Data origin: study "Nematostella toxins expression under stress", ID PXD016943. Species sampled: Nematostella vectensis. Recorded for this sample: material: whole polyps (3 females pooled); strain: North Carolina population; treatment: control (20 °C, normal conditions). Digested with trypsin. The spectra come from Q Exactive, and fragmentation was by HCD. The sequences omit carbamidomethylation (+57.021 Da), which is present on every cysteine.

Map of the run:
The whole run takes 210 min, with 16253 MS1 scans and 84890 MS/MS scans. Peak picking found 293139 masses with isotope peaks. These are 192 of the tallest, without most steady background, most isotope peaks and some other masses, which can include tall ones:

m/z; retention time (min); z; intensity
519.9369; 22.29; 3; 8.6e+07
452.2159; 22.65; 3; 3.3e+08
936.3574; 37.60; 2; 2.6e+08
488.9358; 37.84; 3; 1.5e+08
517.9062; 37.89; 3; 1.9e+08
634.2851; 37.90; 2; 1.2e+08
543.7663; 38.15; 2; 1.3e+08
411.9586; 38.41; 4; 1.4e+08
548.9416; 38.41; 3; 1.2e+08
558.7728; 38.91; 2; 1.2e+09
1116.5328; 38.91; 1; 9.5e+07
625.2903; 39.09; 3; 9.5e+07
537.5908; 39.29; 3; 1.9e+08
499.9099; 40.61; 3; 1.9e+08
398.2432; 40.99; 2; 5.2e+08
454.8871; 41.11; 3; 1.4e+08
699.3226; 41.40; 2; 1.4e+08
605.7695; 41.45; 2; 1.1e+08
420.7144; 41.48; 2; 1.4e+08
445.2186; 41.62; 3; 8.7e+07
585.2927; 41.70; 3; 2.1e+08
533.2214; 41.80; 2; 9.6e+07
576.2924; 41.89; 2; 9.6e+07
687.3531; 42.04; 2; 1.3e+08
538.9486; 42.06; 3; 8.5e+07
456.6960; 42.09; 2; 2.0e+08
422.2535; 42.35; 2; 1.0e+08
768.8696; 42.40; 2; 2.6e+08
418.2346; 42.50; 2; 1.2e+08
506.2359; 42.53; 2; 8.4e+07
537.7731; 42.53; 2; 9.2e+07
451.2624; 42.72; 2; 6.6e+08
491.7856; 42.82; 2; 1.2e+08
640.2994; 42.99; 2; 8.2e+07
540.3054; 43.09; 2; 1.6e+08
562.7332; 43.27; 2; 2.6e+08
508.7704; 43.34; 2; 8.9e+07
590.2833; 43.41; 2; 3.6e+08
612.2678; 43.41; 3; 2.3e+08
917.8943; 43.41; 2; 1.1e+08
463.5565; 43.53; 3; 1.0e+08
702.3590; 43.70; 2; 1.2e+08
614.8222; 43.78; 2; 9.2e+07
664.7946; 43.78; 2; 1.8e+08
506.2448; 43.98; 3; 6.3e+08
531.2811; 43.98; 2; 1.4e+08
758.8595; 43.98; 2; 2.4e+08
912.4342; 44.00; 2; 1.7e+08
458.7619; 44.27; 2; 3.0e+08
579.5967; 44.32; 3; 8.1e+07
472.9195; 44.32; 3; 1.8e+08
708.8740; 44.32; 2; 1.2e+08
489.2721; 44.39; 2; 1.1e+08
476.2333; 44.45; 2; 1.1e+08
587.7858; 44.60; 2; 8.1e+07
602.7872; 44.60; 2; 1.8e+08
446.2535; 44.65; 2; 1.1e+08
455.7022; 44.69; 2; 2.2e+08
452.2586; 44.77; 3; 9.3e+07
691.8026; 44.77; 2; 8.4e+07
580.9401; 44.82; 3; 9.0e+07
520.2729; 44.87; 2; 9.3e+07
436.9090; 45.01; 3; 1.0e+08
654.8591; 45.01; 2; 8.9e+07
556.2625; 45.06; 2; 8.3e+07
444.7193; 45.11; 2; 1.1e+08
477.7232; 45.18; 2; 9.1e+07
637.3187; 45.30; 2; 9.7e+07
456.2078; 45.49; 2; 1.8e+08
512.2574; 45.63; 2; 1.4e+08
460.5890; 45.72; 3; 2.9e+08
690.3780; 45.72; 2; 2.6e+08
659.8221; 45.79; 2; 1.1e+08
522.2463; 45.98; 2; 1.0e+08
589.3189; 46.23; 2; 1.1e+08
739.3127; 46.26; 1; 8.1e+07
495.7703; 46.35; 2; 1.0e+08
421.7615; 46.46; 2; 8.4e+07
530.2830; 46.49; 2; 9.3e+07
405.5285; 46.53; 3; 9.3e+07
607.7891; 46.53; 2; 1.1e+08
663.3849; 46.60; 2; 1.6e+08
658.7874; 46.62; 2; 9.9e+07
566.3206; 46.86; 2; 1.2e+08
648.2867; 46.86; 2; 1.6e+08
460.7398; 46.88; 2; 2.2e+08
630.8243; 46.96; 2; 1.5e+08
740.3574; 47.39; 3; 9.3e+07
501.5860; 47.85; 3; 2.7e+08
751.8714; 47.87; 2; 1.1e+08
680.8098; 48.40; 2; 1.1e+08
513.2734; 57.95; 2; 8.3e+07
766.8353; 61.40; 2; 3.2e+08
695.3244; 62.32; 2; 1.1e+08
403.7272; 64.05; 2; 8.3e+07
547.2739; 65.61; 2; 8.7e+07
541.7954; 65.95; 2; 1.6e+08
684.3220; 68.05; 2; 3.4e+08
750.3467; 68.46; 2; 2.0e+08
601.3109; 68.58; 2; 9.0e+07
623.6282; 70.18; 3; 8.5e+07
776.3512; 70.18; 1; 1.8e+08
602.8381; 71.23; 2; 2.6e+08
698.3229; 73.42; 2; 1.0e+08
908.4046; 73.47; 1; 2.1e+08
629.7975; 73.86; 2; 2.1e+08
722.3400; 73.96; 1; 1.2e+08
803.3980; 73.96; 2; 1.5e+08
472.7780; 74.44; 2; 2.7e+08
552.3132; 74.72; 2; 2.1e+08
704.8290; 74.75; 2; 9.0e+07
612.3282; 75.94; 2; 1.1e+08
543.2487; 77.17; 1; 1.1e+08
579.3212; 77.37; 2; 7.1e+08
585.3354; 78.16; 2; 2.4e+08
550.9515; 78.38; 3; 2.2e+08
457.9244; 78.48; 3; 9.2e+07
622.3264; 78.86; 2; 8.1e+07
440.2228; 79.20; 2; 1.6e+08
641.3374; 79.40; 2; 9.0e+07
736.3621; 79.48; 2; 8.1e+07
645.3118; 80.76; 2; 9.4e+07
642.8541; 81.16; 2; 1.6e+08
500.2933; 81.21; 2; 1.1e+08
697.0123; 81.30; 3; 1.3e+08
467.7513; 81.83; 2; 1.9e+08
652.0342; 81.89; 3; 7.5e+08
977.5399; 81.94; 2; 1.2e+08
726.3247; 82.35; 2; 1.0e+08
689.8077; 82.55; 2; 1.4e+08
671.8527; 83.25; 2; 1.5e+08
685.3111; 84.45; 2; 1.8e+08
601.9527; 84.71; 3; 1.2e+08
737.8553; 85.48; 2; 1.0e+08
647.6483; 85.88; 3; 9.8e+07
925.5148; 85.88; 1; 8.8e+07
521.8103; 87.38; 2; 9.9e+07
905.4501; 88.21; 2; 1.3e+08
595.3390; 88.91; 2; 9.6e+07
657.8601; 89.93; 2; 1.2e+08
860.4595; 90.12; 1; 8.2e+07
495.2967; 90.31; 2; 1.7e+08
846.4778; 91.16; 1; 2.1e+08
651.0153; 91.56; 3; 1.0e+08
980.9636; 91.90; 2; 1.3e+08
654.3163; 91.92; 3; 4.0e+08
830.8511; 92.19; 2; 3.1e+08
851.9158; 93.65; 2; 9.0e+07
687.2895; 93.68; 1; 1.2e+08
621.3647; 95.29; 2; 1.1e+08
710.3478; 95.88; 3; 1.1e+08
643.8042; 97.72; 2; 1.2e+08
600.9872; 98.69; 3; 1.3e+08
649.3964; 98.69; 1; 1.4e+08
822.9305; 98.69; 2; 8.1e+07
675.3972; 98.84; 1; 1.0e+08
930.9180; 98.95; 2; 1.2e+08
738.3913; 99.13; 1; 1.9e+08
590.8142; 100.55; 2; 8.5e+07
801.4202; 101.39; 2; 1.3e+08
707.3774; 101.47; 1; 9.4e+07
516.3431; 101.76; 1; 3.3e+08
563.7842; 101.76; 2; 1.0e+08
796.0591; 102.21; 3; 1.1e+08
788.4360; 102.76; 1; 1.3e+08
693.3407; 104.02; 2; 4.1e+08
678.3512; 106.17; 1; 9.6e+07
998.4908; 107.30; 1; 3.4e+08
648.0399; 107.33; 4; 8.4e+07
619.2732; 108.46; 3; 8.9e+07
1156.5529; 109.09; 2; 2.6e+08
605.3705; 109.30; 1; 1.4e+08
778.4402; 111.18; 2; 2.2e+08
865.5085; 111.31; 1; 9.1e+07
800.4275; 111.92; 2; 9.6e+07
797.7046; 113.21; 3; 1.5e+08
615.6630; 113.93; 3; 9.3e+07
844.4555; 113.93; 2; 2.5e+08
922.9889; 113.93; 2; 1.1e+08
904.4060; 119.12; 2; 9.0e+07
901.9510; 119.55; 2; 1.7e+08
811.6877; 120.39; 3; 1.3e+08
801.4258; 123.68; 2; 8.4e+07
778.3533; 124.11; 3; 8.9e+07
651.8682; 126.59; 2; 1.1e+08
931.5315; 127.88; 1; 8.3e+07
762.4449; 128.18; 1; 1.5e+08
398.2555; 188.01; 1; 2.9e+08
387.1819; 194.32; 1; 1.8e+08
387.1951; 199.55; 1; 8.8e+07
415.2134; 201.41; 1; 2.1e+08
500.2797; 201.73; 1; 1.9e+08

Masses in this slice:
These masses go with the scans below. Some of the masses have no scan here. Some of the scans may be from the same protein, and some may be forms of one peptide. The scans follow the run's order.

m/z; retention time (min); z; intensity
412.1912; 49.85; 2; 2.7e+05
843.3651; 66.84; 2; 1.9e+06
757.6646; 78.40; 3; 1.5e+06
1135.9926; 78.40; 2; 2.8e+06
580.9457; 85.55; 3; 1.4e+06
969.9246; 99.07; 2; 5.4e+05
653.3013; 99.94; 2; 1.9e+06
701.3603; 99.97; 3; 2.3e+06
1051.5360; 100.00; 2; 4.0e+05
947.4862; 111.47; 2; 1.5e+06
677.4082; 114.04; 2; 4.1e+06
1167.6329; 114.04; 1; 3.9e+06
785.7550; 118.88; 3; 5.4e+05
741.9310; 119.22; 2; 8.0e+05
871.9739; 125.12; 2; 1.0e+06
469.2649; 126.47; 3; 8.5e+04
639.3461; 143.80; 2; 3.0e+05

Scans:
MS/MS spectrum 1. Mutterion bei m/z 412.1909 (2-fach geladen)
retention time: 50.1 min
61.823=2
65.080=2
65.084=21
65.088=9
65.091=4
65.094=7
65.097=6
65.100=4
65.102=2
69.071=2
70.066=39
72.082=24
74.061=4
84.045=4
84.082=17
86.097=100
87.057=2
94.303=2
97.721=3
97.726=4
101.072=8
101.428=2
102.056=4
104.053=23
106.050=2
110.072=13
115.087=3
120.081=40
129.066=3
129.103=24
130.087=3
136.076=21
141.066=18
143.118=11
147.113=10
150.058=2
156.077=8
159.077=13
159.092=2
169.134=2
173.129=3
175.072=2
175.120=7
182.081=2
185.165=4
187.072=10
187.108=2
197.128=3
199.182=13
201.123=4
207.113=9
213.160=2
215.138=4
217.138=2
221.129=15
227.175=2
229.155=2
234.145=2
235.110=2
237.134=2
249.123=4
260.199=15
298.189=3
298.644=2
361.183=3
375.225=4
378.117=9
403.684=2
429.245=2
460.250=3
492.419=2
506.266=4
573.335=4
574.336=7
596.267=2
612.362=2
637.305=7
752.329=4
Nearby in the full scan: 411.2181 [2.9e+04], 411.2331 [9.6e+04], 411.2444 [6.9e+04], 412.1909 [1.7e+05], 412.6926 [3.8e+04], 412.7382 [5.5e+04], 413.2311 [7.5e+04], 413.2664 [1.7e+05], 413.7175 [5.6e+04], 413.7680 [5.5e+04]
Peptide call: ADMMDLK
Confidence in the match: probable
Protein: Peptidase S1 domain-containing protein (NEMVEDRAFT_v1g236044, A7SX50)
Peak annotations: 147.113 -> y1, 260.199 -> y2, 375.225 -> y3, 506.266 -> y4, 637.305 -> y5, 752.329 -> y6, 187.072 -> b2, 129.103 -> y1-H2O, 130.087 -> y1-NH3, 159.077 -> a2, 378.117 -> int. DMM, 84.082 -> immonium K-NH3, 86.097 -> immonium L/I, 104.053 -> immonium M

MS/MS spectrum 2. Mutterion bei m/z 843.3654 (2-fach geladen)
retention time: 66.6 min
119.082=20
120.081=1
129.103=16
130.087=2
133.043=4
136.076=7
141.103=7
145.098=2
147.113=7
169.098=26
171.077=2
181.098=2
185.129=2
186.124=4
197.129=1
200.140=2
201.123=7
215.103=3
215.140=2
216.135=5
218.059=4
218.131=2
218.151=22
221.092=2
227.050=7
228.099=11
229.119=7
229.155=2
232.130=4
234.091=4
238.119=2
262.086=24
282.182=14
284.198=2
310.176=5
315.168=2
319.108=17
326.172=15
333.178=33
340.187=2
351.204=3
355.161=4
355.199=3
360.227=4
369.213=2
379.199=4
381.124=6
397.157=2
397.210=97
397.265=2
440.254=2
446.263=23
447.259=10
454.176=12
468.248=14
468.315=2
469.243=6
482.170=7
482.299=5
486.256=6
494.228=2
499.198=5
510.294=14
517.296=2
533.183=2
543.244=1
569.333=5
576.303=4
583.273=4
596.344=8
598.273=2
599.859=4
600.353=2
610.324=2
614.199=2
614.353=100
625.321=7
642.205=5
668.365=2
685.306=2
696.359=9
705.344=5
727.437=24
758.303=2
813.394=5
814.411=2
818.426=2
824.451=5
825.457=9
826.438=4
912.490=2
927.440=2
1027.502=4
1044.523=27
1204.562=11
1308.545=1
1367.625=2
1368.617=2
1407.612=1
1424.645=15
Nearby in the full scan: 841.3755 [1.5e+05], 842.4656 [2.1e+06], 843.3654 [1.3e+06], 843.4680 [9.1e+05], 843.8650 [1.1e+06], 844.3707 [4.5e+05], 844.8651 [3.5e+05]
Peptide call: TCGYCPELEESKNV
Confidence in the match: confident
Protein: ShKT domain-containing protein (NEMVEDRAFT_v1g198760, A7RLA1)
Peak annotations: 232.130 -> y2, 360.227 -> y3, 447.259 -> y4, 576.303 -> y5, 705.344 -> y6, 818.426 -> y7, 1044.523 -> y9, 1204.562 -> y10, 1367.625 -> y11, 1424.645 -> y12, 262.086 -> b2, 319.108 -> b3, 482.170 -> b4, 642.205 -> b5, 215.103 -> y2-NH3, 1027.502 -> y9-NH3, 1407.612 -> y12-NH3, 234.091 -> a2, 454.176 -> a4, 133.043 -> immonium C(cam), 136.076 -> immonium Y, 1368.617 -> y11 M+1

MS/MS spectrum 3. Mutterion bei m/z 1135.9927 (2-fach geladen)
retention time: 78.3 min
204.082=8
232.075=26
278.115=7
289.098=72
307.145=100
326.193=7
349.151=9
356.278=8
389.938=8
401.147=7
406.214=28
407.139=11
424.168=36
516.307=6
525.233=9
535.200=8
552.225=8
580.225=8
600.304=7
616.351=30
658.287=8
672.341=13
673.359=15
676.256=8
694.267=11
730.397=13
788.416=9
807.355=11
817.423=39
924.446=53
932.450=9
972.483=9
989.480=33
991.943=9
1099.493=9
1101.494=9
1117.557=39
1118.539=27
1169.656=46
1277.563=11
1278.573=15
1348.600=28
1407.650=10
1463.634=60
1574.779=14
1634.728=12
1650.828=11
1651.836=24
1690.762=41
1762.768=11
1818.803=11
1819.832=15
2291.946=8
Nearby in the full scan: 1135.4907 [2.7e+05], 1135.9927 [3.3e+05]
Peptide call: CAGYGAGGIDACQGDSGGPLVCK via the M+1 peak
Confidence in the match: confident
Protein: Peptidase S1 domain-containing protein (NEMVEDRAFT_v1g236044, A7SX50)
Peak annotations: 307.145 -> y2, 406.214 -> y3, 616.351 -> y5, 730.397 -> y7, 817.423 -> y8, 932.450 -> y9, 989.480 -> y10, 1277.563 -> y12, 1348.600 -> y13, 1463.634 -> y14, 1690.762 -> y17, 1818.803 -> y19, 232.075 -> b2, 289.098 -> b3, 580.225 -> b6, 694.267 -> b8, 807.355 -> b9, 676.256 -> b8-H2O, 204.082 -> a2, 552.225 -> a6, 278.115 -> int. GYG, 349.151 -> int. AGYG, 1278.573 -> y12 M+1

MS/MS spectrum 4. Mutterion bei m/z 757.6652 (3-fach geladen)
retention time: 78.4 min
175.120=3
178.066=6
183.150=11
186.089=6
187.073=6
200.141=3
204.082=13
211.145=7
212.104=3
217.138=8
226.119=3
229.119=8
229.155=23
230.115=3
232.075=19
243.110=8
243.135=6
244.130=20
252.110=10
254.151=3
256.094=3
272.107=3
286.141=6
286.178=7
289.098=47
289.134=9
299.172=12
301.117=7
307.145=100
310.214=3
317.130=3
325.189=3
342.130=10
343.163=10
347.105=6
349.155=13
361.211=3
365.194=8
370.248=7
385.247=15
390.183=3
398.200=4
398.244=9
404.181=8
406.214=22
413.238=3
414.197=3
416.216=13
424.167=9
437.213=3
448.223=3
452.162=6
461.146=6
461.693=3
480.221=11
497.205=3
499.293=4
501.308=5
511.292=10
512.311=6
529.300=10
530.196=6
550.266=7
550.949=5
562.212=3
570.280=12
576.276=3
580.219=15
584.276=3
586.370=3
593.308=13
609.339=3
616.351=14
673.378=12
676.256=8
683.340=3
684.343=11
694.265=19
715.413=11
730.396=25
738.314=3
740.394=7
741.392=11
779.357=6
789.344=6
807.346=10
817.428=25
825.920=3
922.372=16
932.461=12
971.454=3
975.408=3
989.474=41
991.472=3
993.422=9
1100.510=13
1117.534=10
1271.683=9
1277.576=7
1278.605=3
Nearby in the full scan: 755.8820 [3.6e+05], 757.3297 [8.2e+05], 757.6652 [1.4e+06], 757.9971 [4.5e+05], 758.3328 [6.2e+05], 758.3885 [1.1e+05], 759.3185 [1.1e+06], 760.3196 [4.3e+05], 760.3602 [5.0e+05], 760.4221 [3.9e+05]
Peptide call: CAGYGAGGIDACQGDSGGPLVCK via the M+1 peak
Confidence in the match: confident
Protein: Peptidase S1 domain-containing protein (NEMVEDRAFT_v1g236044, A7SX50)
Peak annotations: 307.145 -> y2, 406.214 -> y3, 616.351 -> y5, 673.378 -> y6, 730.396 -> y7, 817.428 -> y8, 932.461 -> y9, 989.474 -> y10, 1117.534 -> y11, 1277.576 -> y12, 232.075 -> b2, 289.098 -> b3, 452.162 -> b4, 580.219 -> b6, 694.265 -> b8, 807.346 -> b9, 922.372 -> b10, 993.422 -> b11, 289.134 -> y2-H2O, 971.454 -> y10-H2O, 1100.510 -> y11-NH3, 550.266 -> y11-H2O^2, 562.212 -> b6-H2O, 676.256 -> b8-H2O, 789.344 -> b9-H2O, 975.408 -> b11-H2O, 204.082 -> a2, 424.167 -> a4, 779.357 -> a9, 183.150 -> int. PL-CO, 186.089 -> int. QG, 187.073 -> int. DA, 211.145 -> int. PL, 212.104 -> int. GGP, 229.119 -> int. ID, 243.110 -> int. GAGG, 286.141 -> int. GID, 299.172 -> int. AGGI, 301.117 -> int. QGD, 310.214 -> int. PLV, 325.189 -> int. GGPL, 343.163 -> int. GGID, 347.105 -> int. DAC, 349.155 -> int. AGYG, 461.146 -> int. CQGD

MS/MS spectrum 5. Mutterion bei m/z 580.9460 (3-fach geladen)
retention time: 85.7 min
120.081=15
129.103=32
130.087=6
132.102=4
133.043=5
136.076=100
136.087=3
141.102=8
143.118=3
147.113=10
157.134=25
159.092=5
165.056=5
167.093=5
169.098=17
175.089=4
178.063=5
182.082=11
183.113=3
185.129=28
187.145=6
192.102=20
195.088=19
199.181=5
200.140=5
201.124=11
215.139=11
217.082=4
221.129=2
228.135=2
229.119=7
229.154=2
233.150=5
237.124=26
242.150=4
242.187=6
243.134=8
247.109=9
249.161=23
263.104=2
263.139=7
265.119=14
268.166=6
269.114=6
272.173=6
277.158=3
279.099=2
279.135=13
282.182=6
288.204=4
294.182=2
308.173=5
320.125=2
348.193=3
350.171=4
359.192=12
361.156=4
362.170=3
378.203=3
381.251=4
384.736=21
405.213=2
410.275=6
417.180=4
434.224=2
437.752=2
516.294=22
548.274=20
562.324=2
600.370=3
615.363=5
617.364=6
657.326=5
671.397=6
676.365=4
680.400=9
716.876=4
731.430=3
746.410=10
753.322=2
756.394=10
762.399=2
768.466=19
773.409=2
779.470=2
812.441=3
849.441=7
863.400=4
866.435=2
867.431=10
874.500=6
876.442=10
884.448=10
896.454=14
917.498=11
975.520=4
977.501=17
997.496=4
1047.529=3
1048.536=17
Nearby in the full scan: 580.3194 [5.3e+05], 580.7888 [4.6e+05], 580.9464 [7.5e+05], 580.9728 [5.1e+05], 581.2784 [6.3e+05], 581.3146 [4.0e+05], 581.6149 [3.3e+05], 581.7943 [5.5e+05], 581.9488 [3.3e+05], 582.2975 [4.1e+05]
Peptide call: YGCCFDGLPALKPDK
Confidence in the match: probable
Protein: ShKT domain-containing protein (NEMVEDRAFT_v1g198760, A7RLA1)
Peak annotations: 147.113 -> y1, 359.192 -> y3, 600.370 -> y5, 671.397 -> y6, 768.466 -> y7, 384.736 -> y7^2, 129.103 -> y1-H2O, 130.087 -> y1-NH3, 268.166 -> int. GLP, 282.182 -> int. LPA, 320.125 -> int. FDG, 410.275 -> int. PALK, 120.081 -> immonium F, 133.043 -> immonium C(cam), 136.076 -> immonium Y

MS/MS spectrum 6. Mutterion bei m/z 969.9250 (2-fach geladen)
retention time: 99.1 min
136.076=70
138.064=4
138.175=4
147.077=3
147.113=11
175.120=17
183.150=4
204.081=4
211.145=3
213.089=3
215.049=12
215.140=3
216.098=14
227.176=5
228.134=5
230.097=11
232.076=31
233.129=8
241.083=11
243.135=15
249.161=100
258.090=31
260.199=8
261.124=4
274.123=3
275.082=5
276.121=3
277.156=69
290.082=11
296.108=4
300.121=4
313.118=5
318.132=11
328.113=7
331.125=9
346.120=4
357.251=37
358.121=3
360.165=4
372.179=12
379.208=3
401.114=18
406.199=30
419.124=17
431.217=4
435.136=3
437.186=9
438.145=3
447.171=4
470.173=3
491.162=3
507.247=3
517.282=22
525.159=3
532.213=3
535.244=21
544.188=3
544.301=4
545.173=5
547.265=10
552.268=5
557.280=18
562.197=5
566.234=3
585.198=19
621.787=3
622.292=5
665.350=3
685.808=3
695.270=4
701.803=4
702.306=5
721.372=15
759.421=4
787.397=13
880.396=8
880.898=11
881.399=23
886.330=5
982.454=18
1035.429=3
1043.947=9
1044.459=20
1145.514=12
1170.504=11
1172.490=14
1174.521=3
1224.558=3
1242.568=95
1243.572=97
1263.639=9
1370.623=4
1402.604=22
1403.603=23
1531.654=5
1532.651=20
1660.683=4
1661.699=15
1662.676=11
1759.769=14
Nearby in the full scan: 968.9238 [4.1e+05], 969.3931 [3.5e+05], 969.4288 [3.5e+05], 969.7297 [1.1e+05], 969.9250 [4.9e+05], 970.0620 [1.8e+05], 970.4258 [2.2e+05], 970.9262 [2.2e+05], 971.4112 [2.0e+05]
Peptide call: YLEECPYTCGFCPLK via the M+2 peak
Confidence in the match: confident
Protein: ShKT domain-containing protein (NEMVEDRAFT_v1g198760, A7RLA1)
Peak annotations: 147.113 -> y1, 260.199 -> y2, 357.251 -> y3, 517.282 -> y4, 721.372 -> y6, 881.399 -> y7, 982.454 -> y8, 1145.514 -> y9, 1242.568 -> y10, 621.787 -> y10^2, 1402.604 -> y11, 701.803 -> y11^2, 1531.654 -> y12, 1660.683 -> y13, 277.156 -> b2, 406.199 -> b3, 535.244 -> b4, 695.270 -> b5, 1224.558 -> y10-H2O, 249.161 -> a2, 507.247 -> a4, 183.150 -> int. PL-CO, 211.145 -> int. PL, 215.140 -> int. LE-CO, 230.097 -> int. CP-CO, 233.129 -> int. PY-CO, 243.135 -> int. LE, 258.090 -> int. CP, 261.124 -> int. PY, 290.082 -> int. EC, 372.179 -> int. LEE, 401.114 -> int. EEC-H2O, 419.124 -> int. EEC, 525.159 -> int. CGFC, 532.213 -> int. LEEC, 136.076 -> immonium Y, 622.292 -> y10^2 M+1, 702.306 -> y11^2 M+1, 1243.572 -> y10 M+1, 1403.603 -> y11 M+1, 1532.651 -> y12 M+1, 1661.699 -> y13 M+1

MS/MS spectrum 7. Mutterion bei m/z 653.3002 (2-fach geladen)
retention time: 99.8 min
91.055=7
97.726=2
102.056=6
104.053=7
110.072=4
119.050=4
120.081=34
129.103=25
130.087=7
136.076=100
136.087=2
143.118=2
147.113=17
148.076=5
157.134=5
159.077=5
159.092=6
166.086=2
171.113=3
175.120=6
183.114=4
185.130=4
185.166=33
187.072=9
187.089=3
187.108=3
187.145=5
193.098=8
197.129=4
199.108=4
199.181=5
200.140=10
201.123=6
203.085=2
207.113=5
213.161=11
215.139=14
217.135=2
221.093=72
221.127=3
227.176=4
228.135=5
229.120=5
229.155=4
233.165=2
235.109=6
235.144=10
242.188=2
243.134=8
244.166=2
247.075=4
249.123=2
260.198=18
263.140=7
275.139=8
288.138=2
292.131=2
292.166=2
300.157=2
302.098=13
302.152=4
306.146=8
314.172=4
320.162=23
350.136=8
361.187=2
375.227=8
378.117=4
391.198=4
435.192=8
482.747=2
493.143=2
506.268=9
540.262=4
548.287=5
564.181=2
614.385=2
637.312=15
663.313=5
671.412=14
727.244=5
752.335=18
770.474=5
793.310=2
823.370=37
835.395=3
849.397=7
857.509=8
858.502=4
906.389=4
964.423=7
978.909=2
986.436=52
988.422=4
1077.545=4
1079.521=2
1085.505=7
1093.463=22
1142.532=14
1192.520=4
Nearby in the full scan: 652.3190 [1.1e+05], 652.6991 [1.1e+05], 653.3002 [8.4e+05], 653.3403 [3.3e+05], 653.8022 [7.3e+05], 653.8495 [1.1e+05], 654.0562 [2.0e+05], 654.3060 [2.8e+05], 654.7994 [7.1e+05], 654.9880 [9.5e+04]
Relative to scan 1, the neutral mass is about 482.22 Da heavier. Shared peaks include that scan's y1, y2, y3, y4, y5 and y6.
Peptide call: YGVYADMMDLK
Confidence in the match: confident
Protein: Peptidase S1 domain-containing protein (NEMVEDRAFT_v1g236044, A7SX50)
Peak annotations: 147.113 -> y1, 260.198 -> y2, 375.227 -> y3, 506.268 -> y4, 637.312 -> y5, 752.335 -> y6, 823.370 -> y7, 986.436 -> y8, 1085.505 -> y9, 1142.532 -> y10, 221.093 -> b2, 320.162 -> b3, 129.103 -> y1-H2O, 130.087 -> y1-NH3, 242.188 -> y2-H2O, 203.085 -> b2-H2O, 302.152 -> b3-H2O, 193.098 -> a2, 292.166 -> a3, 159.077 -> int. AD-CO, 187.072 -> int. AD, 201.123 -> int. DL-CO, 207.113 -> int. YA-CO, 229.120 -> int. DL, 235.109 -> int. YA, 235.144 -> int. VY-CO, 247.075 -> int. DM, 263.140 -> int. VY, 350.136 -> int. YAD, 378.117 -> int. DMM, 391.198 -> int. GVYA, 493.143 -> int. DMMD, 104.053 -> immonium M, 136.076 -> immonium Y

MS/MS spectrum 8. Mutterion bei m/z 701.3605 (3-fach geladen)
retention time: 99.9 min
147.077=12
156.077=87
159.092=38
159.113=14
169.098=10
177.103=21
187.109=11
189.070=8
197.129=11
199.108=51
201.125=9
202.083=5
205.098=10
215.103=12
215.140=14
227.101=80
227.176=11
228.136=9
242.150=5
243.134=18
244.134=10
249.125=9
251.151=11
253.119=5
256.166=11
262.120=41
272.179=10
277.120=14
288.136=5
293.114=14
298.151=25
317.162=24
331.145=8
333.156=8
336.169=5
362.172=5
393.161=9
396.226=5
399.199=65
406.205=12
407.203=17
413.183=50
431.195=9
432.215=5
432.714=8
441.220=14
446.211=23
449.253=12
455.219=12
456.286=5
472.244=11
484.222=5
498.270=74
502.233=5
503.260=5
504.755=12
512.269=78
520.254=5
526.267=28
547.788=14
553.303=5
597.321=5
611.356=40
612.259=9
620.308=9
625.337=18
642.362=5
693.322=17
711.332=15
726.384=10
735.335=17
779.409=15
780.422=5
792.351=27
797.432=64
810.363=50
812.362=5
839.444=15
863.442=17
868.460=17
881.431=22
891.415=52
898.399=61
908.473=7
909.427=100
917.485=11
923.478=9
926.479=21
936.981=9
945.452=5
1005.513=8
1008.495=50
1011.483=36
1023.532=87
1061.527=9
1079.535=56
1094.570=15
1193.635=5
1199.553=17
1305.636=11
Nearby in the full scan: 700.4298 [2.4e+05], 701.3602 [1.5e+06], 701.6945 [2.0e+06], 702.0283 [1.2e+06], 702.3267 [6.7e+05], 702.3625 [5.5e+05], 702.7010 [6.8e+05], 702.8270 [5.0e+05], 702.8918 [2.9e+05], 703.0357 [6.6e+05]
Peptide call: TPHICGGSVVAPEWIVTAAH
Confidence in the match: confident
Protein: Peptidase S1 domain-containing protein (NEMVEDRAFT_v1g236044, A7SX50)
Peak annotations: 156.077 -> y1, 298.151 -> y3, 399.199 -> y4, 498.270 -> y5, 611.356 -> y6, 797.432 -> y7, 926.479 -> y8, 1023.532 -> y9, 512.269 -> y9^2, 1094.570 -> y10, 547.788 -> y10^2, 1193.635 -> y11, 597.321 -> y11^2, 199.108 -> b2, 336.169 -> b3, 449.253 -> b4, 362.172 -> b7^2, 810.363 -> b8, 909.427 -> b9, 455.219 -> b9^2, 1008.495 -> b10, 504.755 -> b10^2, 1079.535 -> b11, 1305.636 -> b13, 908.473 -> y8-H2O, 1005.513 -> y9-H2O, 503.260 -> y9-H2O^2, 792.351 -> b8-H2O, 891.415 -> b9-H2O, 446.211 -> b9-H2O^2, 1061.527 -> b11-H2O, 881.431 -> a9, 159.113 -> int. SV-CO, 169.098 -> int. AP, 187.109 -> int. SV, 201.125 -> int. VT, 202.083 -> int. GGS, 251.151 -> int. HI, 331.145 -> int. ICG, 413.183 -> int. PEW, 484.222 -> int. APEW, 526.267 -> int. PEWI, 625.337 -> int. PEWIV, 726.384 -> int. PEWIVT, 159.092 -> immonium W

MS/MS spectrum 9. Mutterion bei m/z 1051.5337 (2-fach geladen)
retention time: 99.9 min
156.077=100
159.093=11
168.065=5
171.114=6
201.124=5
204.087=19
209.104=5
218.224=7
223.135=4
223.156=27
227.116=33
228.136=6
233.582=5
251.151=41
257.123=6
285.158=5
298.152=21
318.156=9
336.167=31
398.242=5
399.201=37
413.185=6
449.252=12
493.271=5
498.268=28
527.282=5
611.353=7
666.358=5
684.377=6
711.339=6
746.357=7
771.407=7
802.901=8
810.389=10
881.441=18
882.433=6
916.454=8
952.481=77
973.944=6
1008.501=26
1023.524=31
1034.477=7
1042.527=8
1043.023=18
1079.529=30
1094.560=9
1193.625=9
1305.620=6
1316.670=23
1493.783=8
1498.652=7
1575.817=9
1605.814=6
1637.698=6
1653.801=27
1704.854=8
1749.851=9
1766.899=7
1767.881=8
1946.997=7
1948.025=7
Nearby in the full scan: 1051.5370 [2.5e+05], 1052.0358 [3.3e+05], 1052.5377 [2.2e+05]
The same neutral mass as scan 8, in a different charge state and at about the same time. Recurring here: scan 8's y1, y3, y4, y5, y6, y9, y10 and y11.
Peptide call: TPHICGGSVVAPEWIVTAAH
Confidence in the match: confident
Protein: Peptidase S1 domain-containing protein (NEMVEDRAFT_v1g236044, A7SX50)
Peak annotations: 156.077 -> y1, 227.116 -> y2, 298.152 -> y3, 399.201 -> y4, 498.268 -> y5, 611.353 -> y6, 1023.524 -> y9, 1094.560 -> y10, 1193.625 -> y11, 1493.783 -> y15, 1653.801 -> y16, 1766.899 -> y17, 952.481 -> y18^2, 336.167 -> b3, 449.252 -> b4, 1008.501 -> b10, 1079.529 -> b11, 1305.620 -> b13, 746.357 -> b14^2, 802.901 -> b15^2, 1946.997 -> b19, 209.104 -> y2-H2O, 318.156 -> b3-H2O, 171.114 -> a2, 1042.527 -> precursor-H2O^2, 1043.023 -> precursor-NH3^2, 201.124 -> int. VT, 223.156 -> int. HI-CO, 251.151 -> int. HI, 413.185 -> int. PEW, 159.093 -> immonium W

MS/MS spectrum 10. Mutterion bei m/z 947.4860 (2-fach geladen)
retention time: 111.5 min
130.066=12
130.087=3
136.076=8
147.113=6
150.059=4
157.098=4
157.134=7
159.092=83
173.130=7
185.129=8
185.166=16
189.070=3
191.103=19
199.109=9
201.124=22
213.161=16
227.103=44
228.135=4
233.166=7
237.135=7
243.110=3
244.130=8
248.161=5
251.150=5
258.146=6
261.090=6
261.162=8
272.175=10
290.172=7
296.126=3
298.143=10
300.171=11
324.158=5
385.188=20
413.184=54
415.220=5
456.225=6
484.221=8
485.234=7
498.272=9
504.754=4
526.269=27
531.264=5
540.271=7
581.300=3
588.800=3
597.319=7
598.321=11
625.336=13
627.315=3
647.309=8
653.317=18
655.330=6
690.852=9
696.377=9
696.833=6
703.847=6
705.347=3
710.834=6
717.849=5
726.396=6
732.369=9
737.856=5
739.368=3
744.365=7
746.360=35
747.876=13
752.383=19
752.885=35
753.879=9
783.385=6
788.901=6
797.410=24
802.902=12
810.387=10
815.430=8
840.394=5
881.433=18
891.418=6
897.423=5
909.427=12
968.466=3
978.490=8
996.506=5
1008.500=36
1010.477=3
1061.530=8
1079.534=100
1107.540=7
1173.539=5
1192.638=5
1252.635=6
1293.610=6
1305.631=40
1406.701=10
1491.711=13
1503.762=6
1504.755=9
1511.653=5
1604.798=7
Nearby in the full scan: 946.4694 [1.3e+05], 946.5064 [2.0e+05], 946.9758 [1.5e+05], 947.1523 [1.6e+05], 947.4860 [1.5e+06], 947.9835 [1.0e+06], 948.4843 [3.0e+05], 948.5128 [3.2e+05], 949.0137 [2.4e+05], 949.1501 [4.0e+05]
Relative to scan 9, this peptide measures about 208.10 Da lighter. The peaks in common include scan 9's b10, b11, b13, b14^2 and b15^2. Shifted by that mass: that scan's y4 to 191.103 (y2 here), y5 to 290.172 (y3 here), y9 to 815.430 (y7 here).
Peptide call: TPHICGGSVVAPEWIVTA
Confidence in the match: confident
Protein: Peptidase S1 domain-containing protein (NEMVEDRAFT_v1g236044, A7SX50)
Peak annotations: 191.103 -> y2, 290.172 -> y3, 815.430 -> y7, 199.109 -> b2, 909.427 -> b9, 1008.500 -> b10, 504.754 -> b10^2, 1079.534 -> b11, 540.271 -> b11^2, 588.800 -> b12^2, 1305.631 -> b13, 653.317 -> b13^2, 1491.711 -> b14, 746.360 -> b14^2, 1604.798 -> b15, 802.902 -> b15^2, 891.418 -> b9-H2O, 1061.530 -> b11-H2O, 531.264 -> b11-H2O^2, 881.433 -> a9, 244.130 -> int. GSV, 298.143 -> int. APE, 413.184 -> int. PEW, 484.221 -> int. APEW, 526.269 -> int. PEWI, 625.336 -> int. PEWIV, 159.092 -> immonium W

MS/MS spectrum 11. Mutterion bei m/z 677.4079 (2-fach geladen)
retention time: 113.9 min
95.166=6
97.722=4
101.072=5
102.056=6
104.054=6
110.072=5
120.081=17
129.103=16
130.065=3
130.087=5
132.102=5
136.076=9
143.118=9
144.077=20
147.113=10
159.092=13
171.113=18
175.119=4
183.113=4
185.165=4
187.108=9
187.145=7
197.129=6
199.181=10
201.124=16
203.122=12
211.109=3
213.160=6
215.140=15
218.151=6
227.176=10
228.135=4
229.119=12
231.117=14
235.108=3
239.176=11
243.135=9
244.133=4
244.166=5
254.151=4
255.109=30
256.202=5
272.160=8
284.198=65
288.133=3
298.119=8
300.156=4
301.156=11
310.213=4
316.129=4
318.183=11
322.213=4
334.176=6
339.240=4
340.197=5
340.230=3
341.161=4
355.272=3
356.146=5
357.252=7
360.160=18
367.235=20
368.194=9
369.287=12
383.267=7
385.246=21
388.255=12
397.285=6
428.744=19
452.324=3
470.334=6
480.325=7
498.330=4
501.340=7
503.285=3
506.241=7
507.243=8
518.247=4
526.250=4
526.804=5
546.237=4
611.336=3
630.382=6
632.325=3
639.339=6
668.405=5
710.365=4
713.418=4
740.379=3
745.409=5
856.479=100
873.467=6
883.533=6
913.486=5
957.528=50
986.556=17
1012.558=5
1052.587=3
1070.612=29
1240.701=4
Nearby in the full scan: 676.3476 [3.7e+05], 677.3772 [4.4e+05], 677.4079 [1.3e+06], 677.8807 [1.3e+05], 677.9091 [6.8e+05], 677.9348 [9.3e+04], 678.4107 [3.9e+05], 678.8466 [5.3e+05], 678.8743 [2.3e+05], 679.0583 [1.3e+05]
Peptide call: LGILTPEELGLAK
Confidence in the match: confident
Protein: Cytochrome c oxidase subunit 5A, mitochondrial (NEMVEDRAFT_v1g175253, A7SX99)
Peak annotations: 147.113 -> y1, 218.151 -> y2, 388.255 -> y4, 501.340 -> y5, 630.382 -> y6, 856.479 -> y8, 428.744 -> y8^2, 957.528 -> y9, 1070.612 -> y10, 171.113 -> b2, 284.198 -> b3, 397.285 -> b4, 498.330 -> b5, 129.103 -> y1-H2O, 130.087 -> y1-NH3, 201.124 -> y2-NH3, 526.804 -> y10-H2O^2, 143.118 -> a2, 256.202 -> a3, 369.287 -> a4, 470.334 -> a5, 668.405 -> precursor-H2O^2, 300.156 -> int. ELG, 356.146 -> int. PEE, 385.246 -> int. GILT, 526.250 -> int. PEELG, 639.339 -> int. PEELGL, 102.056 -> immonium E

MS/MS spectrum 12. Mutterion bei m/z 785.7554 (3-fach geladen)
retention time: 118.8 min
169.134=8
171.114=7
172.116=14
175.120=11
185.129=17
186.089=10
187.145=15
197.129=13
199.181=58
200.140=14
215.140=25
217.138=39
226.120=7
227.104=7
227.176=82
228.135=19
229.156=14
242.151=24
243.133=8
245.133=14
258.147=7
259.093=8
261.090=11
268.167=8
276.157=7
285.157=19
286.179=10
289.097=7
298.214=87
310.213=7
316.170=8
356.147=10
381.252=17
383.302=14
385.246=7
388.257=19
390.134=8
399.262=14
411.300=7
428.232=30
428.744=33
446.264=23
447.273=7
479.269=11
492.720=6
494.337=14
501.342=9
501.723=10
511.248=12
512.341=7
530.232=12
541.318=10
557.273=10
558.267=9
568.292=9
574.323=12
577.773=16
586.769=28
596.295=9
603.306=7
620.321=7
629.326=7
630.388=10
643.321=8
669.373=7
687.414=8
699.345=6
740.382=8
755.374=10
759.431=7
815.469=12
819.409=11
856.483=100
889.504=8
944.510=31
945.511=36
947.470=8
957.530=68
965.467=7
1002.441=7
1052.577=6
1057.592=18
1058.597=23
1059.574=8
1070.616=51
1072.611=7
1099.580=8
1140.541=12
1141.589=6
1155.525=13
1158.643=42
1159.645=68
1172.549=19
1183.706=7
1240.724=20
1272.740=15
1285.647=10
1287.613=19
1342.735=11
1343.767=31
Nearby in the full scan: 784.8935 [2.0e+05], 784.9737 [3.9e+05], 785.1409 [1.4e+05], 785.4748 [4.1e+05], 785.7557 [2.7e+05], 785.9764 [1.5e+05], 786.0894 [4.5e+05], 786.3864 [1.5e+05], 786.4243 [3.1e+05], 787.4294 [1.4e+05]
Relative to scan 11, the neutral mass is about 1001.44 Da heavier. Shared peaks include scan 11's y4, y5, y6, y8, y8^2, y9 and y10. Shifted by that mass: scan 11's b2 to 1172.549 (b10 here), b3 to 1285.647 (b11 here).
Peptide call: QCKPVMEELGILTPEELGLAK
Confidence in the match: confident
Protein: Cytochrome c oxidase subunit 5A, mitochondrial (NEMVEDRAFT_v1g175253, A7SX99)
Peak annotations: 388.257 -> y4, 501.342 -> y5, 630.388 -> y6, 759.431 -> y7, 856.483 -> y8, 428.744 -> y8^2, 957.530 -> y9, 479.269 -> y9^2, 1070.616 -> y10, 1183.706 -> y11, 1240.724 -> y12, 289.097 -> b2, 1002.441 -> b8, 501.723 -> b8^2, 558.267 -> b9^2, 1172.549 -> b10, 1285.647 -> b11, 643.321 -> b11^2, 200.140 -> y2-H2O, 596.295 -> b5-NH3, 492.720 -> b8-H2O^2, 1155.525 -> b10-NH3, 577.773 -> b10-H2O^2, 242.151 -> int. GLA, 356.147 -> int. PEE, 385.246 -> int. GILT, 390.134 -> int. MEE, 699.345 -> int. PVMEEL

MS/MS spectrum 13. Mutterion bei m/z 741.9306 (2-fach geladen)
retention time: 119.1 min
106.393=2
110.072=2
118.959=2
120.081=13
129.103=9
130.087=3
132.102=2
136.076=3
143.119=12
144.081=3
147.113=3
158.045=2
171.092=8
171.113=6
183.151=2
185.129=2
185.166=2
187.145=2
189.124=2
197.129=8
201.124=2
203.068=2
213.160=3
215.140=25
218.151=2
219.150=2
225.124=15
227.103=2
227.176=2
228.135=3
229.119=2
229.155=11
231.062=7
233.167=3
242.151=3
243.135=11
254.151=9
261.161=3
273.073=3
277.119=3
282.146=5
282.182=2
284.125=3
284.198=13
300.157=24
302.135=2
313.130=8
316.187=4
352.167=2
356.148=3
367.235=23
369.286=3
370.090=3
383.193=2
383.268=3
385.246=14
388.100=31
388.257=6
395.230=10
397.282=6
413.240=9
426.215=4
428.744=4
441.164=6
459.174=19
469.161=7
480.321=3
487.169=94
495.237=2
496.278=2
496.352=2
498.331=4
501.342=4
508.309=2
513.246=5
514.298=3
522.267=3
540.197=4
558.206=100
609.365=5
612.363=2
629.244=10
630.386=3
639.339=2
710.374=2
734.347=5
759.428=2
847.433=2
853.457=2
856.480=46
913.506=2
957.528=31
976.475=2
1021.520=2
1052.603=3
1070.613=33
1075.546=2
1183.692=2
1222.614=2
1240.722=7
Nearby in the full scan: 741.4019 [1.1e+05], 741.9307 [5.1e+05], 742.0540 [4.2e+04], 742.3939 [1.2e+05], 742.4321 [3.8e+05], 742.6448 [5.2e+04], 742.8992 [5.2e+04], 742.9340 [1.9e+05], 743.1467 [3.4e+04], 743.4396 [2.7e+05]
Against scan 11, the neutral mass is about 129.05 Da heavier. The peaks in common include that scan's y2, y4, y5, y6, y8, y8^2, y9 and y10. Moved by the same mass: scan 11's b2 to 300.157 (b3 here), b3 to 413.240 (b4 here).
Peptide call: ELGILTPEELGLAK
Confidence in the match: confident
Protein: Cytochrome c oxidase subunit 5A, mitochondrial (NEMVEDRAFT_v1g175253, A7SX99)
Peak annotations: 147.113 -> y1, 218.151 -> y2, 388.257 -> y4, 501.342 -> y5, 630.386 -> y6, 759.428 -> y7, 856.480 -> y8, 428.744 -> y8^2, 957.528 -> y9, 1070.613 -> y10, 1183.692 -> y11, 1240.722 -> y12, 243.135 -> b2, 300.157 -> b3, 413.240 -> b4, 129.103 -> y1-H2O, 130.087 -> y1-NH3, 201.124 -> y2-NH3, 1052.603 -> y10-H2O, 225.124 -> b2-H2O, 282.146 -> b3-H2O, 395.230 -> b4-H2O, 508.309 -> b5-H2O, 609.365 -> b6-H2O, 215.140 -> a2, 385.246 -> a4, 242.151 -> int. GLA, 284.198 -> int. LGI, 356.148 -> int. PEE, 397.282 -> int. LGIL, 639.339 -> int. PEELGL

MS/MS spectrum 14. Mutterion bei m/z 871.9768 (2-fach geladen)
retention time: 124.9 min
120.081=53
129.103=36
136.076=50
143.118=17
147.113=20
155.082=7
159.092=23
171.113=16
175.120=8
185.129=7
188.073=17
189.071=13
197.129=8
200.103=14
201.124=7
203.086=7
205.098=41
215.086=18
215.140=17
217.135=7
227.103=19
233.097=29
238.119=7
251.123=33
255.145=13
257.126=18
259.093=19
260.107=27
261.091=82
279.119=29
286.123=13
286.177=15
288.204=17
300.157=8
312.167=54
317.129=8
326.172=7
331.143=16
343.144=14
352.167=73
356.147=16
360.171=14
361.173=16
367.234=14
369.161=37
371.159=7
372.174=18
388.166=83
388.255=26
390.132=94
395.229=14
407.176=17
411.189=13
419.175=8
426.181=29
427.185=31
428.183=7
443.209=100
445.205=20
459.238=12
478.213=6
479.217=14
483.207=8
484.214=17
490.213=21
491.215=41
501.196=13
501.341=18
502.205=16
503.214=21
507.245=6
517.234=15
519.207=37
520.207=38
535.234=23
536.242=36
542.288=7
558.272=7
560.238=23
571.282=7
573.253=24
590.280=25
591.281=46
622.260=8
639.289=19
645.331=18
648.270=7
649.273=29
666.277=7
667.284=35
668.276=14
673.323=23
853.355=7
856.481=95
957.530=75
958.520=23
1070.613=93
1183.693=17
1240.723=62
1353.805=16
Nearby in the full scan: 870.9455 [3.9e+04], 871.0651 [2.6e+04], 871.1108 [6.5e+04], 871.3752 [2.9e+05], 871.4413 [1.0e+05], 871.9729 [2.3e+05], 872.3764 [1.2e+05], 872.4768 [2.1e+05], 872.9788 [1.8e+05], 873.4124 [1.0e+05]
Relative to scan 13, the neutral mass is about 260.09 Da heavier. The peaks in common include scan 13's y1, y4, y5, y8, y9, y10, y11 and y12. Shifted by that mass: scan 13's b3 to 560.238 (b5 here), b4 to 673.323 (b6 here).
Peptide call: MEELGILTPEELGLAK
Confidence in the match: confident
Protein: Cytochrome c oxidase subunit 5A, mitochondrial (NEMVEDRAFT_v1g175253, A7SX99)
Peak annotations: 147.113 -> y1, 388.255 -> y4, 501.341 -> y5, 856.481 -> y8, 957.530 -> y9, 1070.613 -> y10, 1183.693 -> y11, 1240.723 -> y12, 1353.805 -> y13, 261.091 -> b2, 390.132 -> b3, 503.214 -> b4, 560.238 -> b5, 673.323 -> b6, 129.103 -> y1-H2O, 201.124 -> y2-NH3, 233.097 -> a2, 645.331 -> a6, 300.157 -> int. ELG, 356.147 -> int. PEE, 372.174 -> int. EEL

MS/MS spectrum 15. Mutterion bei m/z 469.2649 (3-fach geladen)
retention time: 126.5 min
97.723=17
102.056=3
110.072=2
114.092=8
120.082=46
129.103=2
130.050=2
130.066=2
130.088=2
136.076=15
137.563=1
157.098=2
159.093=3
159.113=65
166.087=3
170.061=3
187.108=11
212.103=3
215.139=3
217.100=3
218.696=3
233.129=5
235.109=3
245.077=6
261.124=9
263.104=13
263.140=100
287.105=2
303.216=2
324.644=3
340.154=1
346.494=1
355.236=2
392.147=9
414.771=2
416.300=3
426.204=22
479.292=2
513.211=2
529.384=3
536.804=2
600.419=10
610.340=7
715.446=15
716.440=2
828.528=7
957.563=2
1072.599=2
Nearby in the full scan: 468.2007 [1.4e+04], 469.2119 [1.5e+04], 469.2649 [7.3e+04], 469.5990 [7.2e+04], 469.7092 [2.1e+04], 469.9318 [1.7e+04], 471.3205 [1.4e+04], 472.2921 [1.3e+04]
Peptide call: SVFDELDALIRK
Confidence in the match: confident
Protein: ShKT domain-containing protein (NEMVEDRAFT_v1g198760, A7RLA1)
Peak annotations: 303.216 -> y2, 416.300 -> y3, 529.384 -> y4, 600.419 -> y5, 715.446 -> y6, 828.528 -> y7, 414.771 -> y7^2, 957.563 -> y8, 479.292 -> y8^2, 1072.599 -> y9, 536.804 -> y9^2, 610.340 -> y10^2, 187.108 -> b2, 129.103 -> y1-H2O, 130.088 -> y1-NH3, 159.113 -> a2, 235.109 -> int. FD-CO, 245.077 -> int. DE, 263.104 -> int. FD, 392.147 -> int. FDE, 102.056 -> immonium E, 120.082 -> immonium F

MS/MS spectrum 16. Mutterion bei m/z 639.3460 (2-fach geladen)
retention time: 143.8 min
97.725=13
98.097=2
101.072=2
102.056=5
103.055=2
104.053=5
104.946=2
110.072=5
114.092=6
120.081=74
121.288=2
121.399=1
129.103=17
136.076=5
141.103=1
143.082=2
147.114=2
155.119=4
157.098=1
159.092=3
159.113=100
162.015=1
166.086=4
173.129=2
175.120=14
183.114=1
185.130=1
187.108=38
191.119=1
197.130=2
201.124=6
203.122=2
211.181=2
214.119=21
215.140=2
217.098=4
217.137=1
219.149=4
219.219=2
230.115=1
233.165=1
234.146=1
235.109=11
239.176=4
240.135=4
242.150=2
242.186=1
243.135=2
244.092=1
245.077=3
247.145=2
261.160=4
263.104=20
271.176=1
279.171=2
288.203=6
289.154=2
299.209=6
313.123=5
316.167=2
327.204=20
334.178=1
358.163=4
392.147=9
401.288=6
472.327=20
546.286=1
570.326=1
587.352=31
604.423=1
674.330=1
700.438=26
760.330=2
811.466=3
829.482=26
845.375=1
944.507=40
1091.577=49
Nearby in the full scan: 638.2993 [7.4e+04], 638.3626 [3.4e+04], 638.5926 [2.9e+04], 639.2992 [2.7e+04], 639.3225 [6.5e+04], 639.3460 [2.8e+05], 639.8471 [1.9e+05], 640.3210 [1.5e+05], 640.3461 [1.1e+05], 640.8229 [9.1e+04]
Relative to scan 15, the neutral mass is about 128.10 Da lighter. Shared peaks include that scan's b2. Moved by the same mass: that scan's y2 to 175.120 (y1 here), y3 to 288.203 (y2 here), y4 to 401.288 (y3 here), y5 to 472.327 (y4 here), y6 to 587.352 (y5 here).
Peptide call: SVFDELDALIR
Confidence in the match: confident
Protein: ShKT domain-containing protein (NEMVEDRAFT_v1g198760, A7RLA1)
Peak annotations: 175.120 -> y1, 288.203 -> y2, 401.288 -> y3, 472.327 -> y4, 587.352 -> y5, 700.438 -> y6, 829.482 -> y7, 944.507 -> y8, 1091.577 -> y9, 187.108 -> b2, 334.178 -> b3, 271.176 -> y2-NH3, 570.326 -> y5-NH3, 811.466 -> y7-H2O, 316.167 -> b3-H2O, 159.113 -> a2, 185.130 -> int. AL, 215.140 -> int. EL-CO, 219.149 -> int. VF-CO, 235.109 -> int. FD-CO, 243.135 -> int. EL, 245.077 -> int. DE, 247.145 -> int. VF, 263.104 -> int. FD, 358.163 -> int. DEL, 392.147 -> int. FDE, 102.056 -> immonium E, 120.081 -> immonium F

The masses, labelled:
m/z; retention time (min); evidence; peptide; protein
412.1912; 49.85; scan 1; ADMMDLK; Peptidase S1 domain-containing protein (A7SX50)
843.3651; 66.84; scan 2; TCGYCPELEESKNV; ShKT domain-containing protein (A7RLA1)
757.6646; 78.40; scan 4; CAGYGAGGIDACQGDSGGPLVCK via the M+1 peak; Peptidase S1 domain-containing protein (A7SX50)
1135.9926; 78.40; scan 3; CAGYGAGGIDACQGDSGGPLVCK via the M+1 peak; Peptidase S1 domain-containing protein (A7SX50)
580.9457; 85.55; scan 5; YGCCFDGLPALKPDK; ShKT domain-containing protein (A7RLA1)
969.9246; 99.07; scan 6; YLEECPYTCGFCPLK via the M+2 peak; ShKT domain-containing protein (A7RLA1)
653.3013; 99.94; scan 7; YGVYADMMDLK; Peptidase S1 domain-containing protein (A7SX50)
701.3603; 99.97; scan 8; TPHICGGSVVAPEWIVTAAH; Peptidase S1 domain-containing protein (A7SX50)
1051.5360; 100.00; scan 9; TPHICGGSVVAPEWIVTAAH; Peptidase S1 domain-containing protein (A7SX50)
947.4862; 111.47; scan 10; TPHICGGSVVAPEWIVTA; Peptidase S1 domain-containing protein (A7SX50)
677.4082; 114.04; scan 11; LGILTPEELGLAK; Cytochrome c oxidase subunit 5A, mitochondrial (A7SX99)
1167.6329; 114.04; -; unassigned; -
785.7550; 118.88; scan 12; QCKPVMEELGILTPEELGLAK; Cytochrome c oxidase subunit 5A, mitochondrial (A7SX99)
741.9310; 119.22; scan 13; ELGILTPEELGLAK; Cytochrome c oxidase subunit 5A, mitochondrial (A7SX99)
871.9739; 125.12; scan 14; MEELGILTPEELGLAK; Cytochrome c oxidase subunit 5A, mitochondrial (A7SX99)
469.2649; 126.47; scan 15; SVFDELDALIRK; ShKT domain-containing protein (A7RLA1)
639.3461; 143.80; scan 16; SVFDELDALIR; ShKT domain-containing protein (A7RLA1)

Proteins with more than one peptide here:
- Scans 1, 3, 4, 7, 8, 9 and 10: 5 peptides of Peptidase S1 domain-containing protein (NEMVEDRAFT_v1g236044, A7SX50). These scans cover residues 75-94, 226-248 and 271-281 of its 291 residues.
- Scans 2, 5, 6, 15 and 16: 5 peptides of ShKT domain-containing protein (NEMVEDRAFT_v1g198760, A7RLA1). These scans cover residues 256-267, 348-362, 379-393 and 437-450 of its 451 residues.
- Scans 11, 12, 13 and 14: 4 peptides of Cytochrome c oxidase subunit 5A, mitochondrial (NEMVEDRAFT_v1g175253, A7SX99). These scans cover residues 90-110 of its 110 residues.